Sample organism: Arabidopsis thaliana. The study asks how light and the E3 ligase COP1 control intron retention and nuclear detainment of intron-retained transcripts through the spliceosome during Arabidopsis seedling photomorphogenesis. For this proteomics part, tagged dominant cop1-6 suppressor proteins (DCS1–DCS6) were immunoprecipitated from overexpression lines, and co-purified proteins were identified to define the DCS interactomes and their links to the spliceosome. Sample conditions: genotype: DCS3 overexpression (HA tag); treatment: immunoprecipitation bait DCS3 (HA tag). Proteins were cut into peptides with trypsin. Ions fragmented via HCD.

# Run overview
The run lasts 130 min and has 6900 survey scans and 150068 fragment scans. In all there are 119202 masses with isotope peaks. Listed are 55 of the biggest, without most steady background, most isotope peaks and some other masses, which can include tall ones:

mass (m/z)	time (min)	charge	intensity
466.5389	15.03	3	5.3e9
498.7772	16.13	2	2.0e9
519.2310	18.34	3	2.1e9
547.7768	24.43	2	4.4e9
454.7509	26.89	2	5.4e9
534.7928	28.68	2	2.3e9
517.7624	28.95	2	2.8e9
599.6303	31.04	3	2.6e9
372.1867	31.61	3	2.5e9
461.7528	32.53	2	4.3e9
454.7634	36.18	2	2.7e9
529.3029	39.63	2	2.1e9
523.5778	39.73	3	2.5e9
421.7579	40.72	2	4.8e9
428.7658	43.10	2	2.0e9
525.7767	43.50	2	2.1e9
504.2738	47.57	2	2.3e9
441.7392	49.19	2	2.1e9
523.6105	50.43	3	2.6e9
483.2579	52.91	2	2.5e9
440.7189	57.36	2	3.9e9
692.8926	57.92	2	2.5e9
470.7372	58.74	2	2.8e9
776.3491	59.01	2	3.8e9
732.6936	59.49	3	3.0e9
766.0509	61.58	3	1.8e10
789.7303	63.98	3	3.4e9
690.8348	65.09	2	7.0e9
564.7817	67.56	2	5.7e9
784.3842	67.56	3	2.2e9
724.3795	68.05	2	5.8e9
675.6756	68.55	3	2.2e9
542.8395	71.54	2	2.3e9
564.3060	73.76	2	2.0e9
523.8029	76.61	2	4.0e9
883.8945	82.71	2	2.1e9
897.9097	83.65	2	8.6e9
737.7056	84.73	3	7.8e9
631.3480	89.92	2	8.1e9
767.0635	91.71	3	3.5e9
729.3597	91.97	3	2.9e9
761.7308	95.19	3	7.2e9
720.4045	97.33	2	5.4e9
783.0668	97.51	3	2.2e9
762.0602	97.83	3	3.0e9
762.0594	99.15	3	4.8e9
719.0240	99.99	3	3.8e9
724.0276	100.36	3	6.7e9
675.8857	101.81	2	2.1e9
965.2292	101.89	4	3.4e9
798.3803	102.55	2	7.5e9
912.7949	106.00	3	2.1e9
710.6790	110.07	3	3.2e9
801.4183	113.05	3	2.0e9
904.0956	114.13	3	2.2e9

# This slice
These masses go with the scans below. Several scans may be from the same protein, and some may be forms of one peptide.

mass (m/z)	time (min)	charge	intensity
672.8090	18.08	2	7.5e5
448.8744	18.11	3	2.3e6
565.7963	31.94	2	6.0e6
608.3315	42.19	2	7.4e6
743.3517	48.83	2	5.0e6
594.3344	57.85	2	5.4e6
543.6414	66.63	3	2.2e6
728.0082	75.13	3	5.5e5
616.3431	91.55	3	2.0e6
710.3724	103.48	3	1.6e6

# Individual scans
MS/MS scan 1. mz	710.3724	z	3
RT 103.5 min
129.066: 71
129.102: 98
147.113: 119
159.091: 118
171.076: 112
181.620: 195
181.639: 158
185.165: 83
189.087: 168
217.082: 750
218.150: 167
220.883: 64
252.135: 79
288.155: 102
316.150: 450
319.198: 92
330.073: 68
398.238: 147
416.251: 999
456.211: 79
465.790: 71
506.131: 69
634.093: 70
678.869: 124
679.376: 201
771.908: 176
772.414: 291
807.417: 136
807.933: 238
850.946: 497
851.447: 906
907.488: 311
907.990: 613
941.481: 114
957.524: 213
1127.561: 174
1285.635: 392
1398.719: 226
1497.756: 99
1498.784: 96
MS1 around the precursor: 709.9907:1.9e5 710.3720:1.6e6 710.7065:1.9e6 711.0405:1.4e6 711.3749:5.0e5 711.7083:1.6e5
Hits:
  TDVLSAWSGIRPLAMDPTAK (firm, 99%)
Explained peaks: 129.102 y(1)-H2O, 147.113 y(1), 159.091 imm W, 189.087 a(2), 217.082 b(2), 218.150 y(2), 288.155 a(3), 316.150 b(3), 319.198 y(3), 398.238 y(4)-H2O, 416.251 y(4), 678.869 y(13) 2+, 679.376 y(13) 2+ isotope, 771.908 y(14) 2+, 772.414 y(14) 2+ isotope, 850.946 y(16) 2+, 851.447 y(16) 2+ isotope, 907.488 y(17) 2+, 907.990 y(17) 2+ isotope

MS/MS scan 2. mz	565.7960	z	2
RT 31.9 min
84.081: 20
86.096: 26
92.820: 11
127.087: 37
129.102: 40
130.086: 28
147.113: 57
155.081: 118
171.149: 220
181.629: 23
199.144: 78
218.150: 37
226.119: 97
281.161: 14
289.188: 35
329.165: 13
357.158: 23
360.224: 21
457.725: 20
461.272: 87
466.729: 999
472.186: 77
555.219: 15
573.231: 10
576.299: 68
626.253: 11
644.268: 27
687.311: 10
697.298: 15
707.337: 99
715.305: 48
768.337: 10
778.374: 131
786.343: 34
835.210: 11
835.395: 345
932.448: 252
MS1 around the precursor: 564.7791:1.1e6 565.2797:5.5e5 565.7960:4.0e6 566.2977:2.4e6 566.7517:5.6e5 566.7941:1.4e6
Hits:
  VVPGAMDTAAAK (firm, 99%)
Explained peaks: 84.081 imm K-NH3, 127.087 int PG-CO, 129.102 y(1)-H2O, 130.086 y(1)-NH3, 147.113 y(1), 155.081 int PG, 171.149 a(2), 199.144 b(2), 218.150 y(2), 226.119 int PGA, 289.188 y(3), 357.158 int PGAM, 360.224 y(4), 457.725 y(10)-H2O 2+, 461.272 y(5), 466.729 y(10) 2+, 472.186 int PGAMD, 573.231 int PGAMDT, 576.299 y(6), 707.337 y(7), 778.374 y(8), 835.395 y(9), 932.448 y(10)

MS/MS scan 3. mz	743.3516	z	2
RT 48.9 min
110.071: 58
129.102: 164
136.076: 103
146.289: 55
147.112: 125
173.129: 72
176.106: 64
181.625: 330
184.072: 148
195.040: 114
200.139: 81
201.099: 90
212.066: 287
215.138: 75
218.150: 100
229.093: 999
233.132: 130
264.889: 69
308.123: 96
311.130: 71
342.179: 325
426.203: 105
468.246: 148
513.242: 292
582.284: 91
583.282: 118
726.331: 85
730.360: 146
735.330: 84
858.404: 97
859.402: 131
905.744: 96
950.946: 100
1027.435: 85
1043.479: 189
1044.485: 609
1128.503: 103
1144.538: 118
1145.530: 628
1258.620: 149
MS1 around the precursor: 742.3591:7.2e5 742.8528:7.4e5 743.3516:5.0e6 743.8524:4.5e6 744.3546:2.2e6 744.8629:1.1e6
Hits:
  NNLTGQEFNSYAK (firm, 99%)
Explained peaks: 129.102 y(1)-H2O, 136.076 imm Y, 147.112 y(1), 200.139 y(2)-H2O, 201.099 a(2), 212.066 b(2)-NH3, 215.138 int LT, 218.150 y(2), 229.093 b(2), 342.179 b(3), 426.203 b(4)-NH3, 468.246 y(4), 513.242 y(9)-H2O 2+, 582.284 y(5), 858.404 y(7), 1043.479 y(9), 1144.538 y(10)

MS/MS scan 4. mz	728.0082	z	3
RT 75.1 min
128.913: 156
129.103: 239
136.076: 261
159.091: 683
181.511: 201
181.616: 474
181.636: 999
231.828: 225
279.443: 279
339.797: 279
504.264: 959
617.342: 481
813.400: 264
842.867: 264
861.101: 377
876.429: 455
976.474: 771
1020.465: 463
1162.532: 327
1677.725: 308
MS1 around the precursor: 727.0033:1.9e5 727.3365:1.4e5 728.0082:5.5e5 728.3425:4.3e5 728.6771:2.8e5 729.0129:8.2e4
Hits:
  KPIEEESYWGSGSDIPTMR (good, 90%)
Explained peaks: 136.076 imm Y, 159.091 imm W, 504.264 y(4), 617.342 y(5), 813.400 b(7), 876.429 y(8), 976.474 b(8), 1020.465 y(10), 1162.532 b(9)

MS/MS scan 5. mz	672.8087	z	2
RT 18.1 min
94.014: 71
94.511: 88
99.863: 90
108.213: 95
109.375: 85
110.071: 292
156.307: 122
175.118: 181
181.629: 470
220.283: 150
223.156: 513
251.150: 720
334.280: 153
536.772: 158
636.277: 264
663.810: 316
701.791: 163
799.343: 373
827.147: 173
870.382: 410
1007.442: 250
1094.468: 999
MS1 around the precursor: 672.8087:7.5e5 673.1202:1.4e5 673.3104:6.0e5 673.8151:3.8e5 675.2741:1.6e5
Hits:
  HLSHAYGSMADR (firm, 99%)
Explained peaks: 110.071 imm H, 175.118 y(1), 223.156 a(2), 251.150 b(2), 636.277 y(6), 663.810 p-H2O 2+, 799.343 y(7), 870.382 y(8), 1007.442 y(9), 1094.468 y(10)

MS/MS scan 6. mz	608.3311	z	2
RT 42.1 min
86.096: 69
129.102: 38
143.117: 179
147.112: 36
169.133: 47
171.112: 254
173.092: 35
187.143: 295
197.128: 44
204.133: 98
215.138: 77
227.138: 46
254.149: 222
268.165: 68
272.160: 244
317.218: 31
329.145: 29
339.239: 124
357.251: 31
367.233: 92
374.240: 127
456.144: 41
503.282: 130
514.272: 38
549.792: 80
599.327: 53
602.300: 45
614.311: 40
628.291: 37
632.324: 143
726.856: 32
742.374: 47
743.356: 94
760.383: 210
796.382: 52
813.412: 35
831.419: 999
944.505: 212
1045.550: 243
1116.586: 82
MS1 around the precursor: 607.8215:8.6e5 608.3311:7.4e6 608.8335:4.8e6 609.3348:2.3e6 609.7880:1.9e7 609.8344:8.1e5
Hits:
  VATIAQEEGLGK (firm, 99%)
Explained peaks: 86.096 imm L/I, 129.102 y(1)-H2O, 143.117 a(2), 147.112 y(1), 171.112 b(2), 173.092 int AT, 187.143 int TI-CO, 197.128 int TI-H2O, 204.133 y(2), 215.138 int TI, 254.149 b(3)-H2O, 272.160 b(3), 317.218 y(3), 329.145 int AQE, 367.233 b(4)-H2O, 374.240 y(4), 503.282 y(5), 514.272 y(10)-H2O 2+, 549.792 y(11)-H2O 2+, 599.327 p-H2O 2+, 614.311 y(6)-H2O, 632.324 y(6), 742.374 y(7)-H2O, 743.356 y(7)-NH3, 760.383 y(7), 813.412 y(8)-H2O, 831.419 y(8), 944.505 y(9), 1045.550 y(10), 1116.586 y(11)

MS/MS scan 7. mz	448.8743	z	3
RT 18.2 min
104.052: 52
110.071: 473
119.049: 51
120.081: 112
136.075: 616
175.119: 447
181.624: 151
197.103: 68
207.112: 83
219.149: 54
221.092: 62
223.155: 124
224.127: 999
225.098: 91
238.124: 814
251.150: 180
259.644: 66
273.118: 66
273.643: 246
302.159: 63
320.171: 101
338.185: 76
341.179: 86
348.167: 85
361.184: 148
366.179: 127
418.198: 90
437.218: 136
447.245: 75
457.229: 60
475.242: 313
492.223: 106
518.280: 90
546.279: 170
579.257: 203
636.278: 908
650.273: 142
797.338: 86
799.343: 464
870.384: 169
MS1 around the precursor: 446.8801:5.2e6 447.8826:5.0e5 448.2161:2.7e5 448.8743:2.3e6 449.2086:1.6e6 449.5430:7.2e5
The same neutral mass as scan 5, at another charge and at about the same time. Recurring here: that scan's b(2), y(1), y(6), y(7) and y(8).
Hits:
  HLSHAYGSMADR (firm, 99%)
Explained peaks: 104.052 imm M, 110.071 imm H, 136.075 imm Y, 175.119 y(1), 197.103 int SH-CO, 221.092 int YG, 223.155 a(2), 225.098 int SH, 238.124 b(4) 2+, 251.150 b(2), 273.118 y(2)-NH3, 273.643 b(5) 2+, 320.171 b(3)-H2O, 338.185 b(3), 361.184 y(3), 418.198 b(8)-H2O 2+, 447.245 a(4), 457.229 b(4)-H2O, 475.242 b(4), 492.223 y(4), 518.280 a(5), 546.279 b(5), 579.257 y(5), 636.278 y(6), 799.343 y(7), 870.384 y(8)

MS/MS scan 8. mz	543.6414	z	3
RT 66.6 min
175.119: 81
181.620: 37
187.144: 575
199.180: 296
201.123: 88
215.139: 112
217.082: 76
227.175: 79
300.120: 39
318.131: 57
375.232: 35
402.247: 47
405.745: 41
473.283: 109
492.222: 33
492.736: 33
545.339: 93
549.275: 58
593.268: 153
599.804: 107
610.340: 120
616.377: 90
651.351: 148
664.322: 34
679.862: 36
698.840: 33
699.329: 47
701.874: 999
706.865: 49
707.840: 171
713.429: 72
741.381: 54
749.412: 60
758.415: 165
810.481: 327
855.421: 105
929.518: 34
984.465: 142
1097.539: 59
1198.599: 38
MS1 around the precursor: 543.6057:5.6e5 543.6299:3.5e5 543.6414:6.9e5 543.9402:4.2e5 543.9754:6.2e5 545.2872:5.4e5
Hits:
  LLTGYRDPPAGISIR (firm, 99%)
Explained peaks: 175.119 y(1), 187.144 int LT-CO, 199.180 a(2), 201.123 int IS, 215.139 int LT, 227.175 b(2), 375.232 y(3), 405.745 y(8) 2+, 492.222 int GYRD, 545.339 y(5), 616.377 y(6), 651.351 y(12) 2+, 701.874 y(13) 2+, 713.429 y(7), 749.412 y(14)-H2O 2+, 758.415 y(14) 2+, 810.481 y(8)

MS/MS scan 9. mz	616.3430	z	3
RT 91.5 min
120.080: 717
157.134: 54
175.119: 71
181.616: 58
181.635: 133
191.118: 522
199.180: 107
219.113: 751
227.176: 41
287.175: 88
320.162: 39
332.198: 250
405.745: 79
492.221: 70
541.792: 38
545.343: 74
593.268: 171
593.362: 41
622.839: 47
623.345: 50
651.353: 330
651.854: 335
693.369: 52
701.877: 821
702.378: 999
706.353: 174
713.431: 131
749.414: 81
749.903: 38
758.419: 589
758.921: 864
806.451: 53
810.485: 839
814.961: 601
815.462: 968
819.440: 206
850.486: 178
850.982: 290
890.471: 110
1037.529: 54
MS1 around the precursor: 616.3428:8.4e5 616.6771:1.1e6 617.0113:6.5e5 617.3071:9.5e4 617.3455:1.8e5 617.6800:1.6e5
Relative to scan 8, the neutral mass is about 218.10 Da heavier. Shared peaks include that scan's y(1), y(5), y(7), y(8), y(8) 2+, y(12) 2+, y(13) 2+ and y(14) 2+.
Hits:
  FALLTGYRDPPAGISIR (firm, 99%)
Explained peaks: 120.080 imm F, 175.119 y(1), 191.118 a(2), 199.180 int LL-CO, 219.113 b(2), 227.176 int LL, 332.198 b(3), 405.745 y(8) 2+, 492.221 int GYRD, 545.343 y(5), 622.839 y(11) 2+, 623.345 y(11) 2+ isotope, 651.353 y(12) 2+, 651.854 y(12) 2+ isotope, 693.369 y(13)-NH3 2+, 701.877 y(13) 2+, 702.378 y(13) 2+ isotope, 713.431 y(7), 749.414 y(14)-H2O 2+, 749.903 y(14)-NH3 2+, 758.419 y(14) 2+, 758.921 y(14) 2+ isotope, 806.451 y(15)-NH3 2+, 810.485 y(8), 814.961 y(15) 2+, 815.462 y(15) 2+ isotope, 850.486 y(16) 2+, 850.982 y(16) 2+ isotope

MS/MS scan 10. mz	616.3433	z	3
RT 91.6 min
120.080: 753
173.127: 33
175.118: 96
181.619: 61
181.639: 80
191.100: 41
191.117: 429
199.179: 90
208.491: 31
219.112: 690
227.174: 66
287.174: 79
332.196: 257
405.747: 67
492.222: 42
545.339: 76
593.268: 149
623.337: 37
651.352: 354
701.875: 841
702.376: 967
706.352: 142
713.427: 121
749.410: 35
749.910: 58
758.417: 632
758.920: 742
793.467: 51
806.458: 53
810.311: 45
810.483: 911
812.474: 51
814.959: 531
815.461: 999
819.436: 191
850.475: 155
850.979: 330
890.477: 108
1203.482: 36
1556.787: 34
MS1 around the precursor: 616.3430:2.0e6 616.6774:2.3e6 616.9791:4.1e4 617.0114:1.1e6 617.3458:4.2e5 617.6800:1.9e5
The same precursor as scan 9 and at about the same time. Recurring here: scan 9's y(7), y(8), y(8) 2+, y(12) 2+, y(13) 2+, y(14) 2+, y(15) 2+ and y(16) 2+.
Hits:
  FALLTGYRDPPAGISIR (firm, 99%)
Explained peaks: 120.080 imm F, 175.118 y(1), 191.117 a(2), 199.179 int LL-CO, 219.112 b(2), 227.174 int LL, 332.196 b(3), 405.747 y(8) 2+, 492.222 int GYRD, 545.339 y(5), 651.352 y(12) 2+, 701.875 y(13) 2+, 702.376 y(13) 2+ isotope, 713.427 y(7), 749.410 y(14)-H2O 2+, 749.910 y(14)-NH3 2+, 758.417 y(14) 2+, 758.920 y(14) 2+ isotope, 810.483 y(8), 814.959 y(15) 2+, 815.461 y(15) 2+ isotope, 850.475 y(16) 2+

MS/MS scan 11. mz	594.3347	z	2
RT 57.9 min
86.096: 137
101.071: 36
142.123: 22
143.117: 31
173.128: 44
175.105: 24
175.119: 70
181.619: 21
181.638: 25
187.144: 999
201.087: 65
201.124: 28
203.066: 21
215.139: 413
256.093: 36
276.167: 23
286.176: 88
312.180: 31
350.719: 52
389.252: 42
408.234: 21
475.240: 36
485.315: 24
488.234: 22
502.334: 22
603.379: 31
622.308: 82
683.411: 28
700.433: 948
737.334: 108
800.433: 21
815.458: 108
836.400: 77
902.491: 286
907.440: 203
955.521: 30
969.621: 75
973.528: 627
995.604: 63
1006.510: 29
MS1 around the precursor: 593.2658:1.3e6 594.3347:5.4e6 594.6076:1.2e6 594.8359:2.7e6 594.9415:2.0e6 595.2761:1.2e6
Hits:
  TLASDPTILTR (firm, 99%)
Explained peaks: 86.096 imm L/I, 175.119 y(1), 187.144 a(2), 203.066 int SD, 215.139 b(2), 276.167 y(2), 286.176 b(3), 350.719 y(6) 2+, 389.252 y(3), 408.234 y(7) 2+, 488.234 b(5), 502.334 y(4), 603.379 y(5), 683.411 y(6)-NH3, 700.433 y(6), 815.458 y(7), 902.491 y(8), 955.521 y(9)-H2O, 973.528 y(9)

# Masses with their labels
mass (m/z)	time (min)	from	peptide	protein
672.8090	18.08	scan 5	HLSHAYGSMADR	SDP6
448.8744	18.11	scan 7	HLSHAYGSMADR	SDP6
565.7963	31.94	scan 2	VVPGAMDTAAAK	SDP6
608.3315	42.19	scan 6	VATIAQEEGLGK	SDP6
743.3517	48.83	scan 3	NNLTGQEFNSYAK	SDP6
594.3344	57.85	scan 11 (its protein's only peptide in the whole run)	TLASDPTILTR	hypothetical protein (A0A178URH7) (rests on one peptide)
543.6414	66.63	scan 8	LLTGYRDPPAGISIR	CYC1-1 (or a close relative)
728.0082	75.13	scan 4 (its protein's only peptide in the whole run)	KPIEEESYWGSGSDIPTMR	TBL35 (rests on one peptide)
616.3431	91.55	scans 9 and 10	FALLTGYRDPPAGISIR	CYC1-1 (or a close relative)
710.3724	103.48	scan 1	TDVLSAWSGIRPLAMDPTAK	SDP6

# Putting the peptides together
- Scans 1, 2, 3, 5, 6 and 7: 5 peptides of Glycerol-3-phosphate dehydrogenase SDP6, mitochondrial (SDP6, Q9SS48). These scans cover residues 276-288, 394-413 and 501-536 of its 629 residues.
- Scans 8, 9 and 10: 2 peptides of Cytochrome c1 1, heme protein, mitochondrial (CYC1-1, Q9LK29). These scans cover residues 194-210 of its 307 residues. Each could also come from a close relative.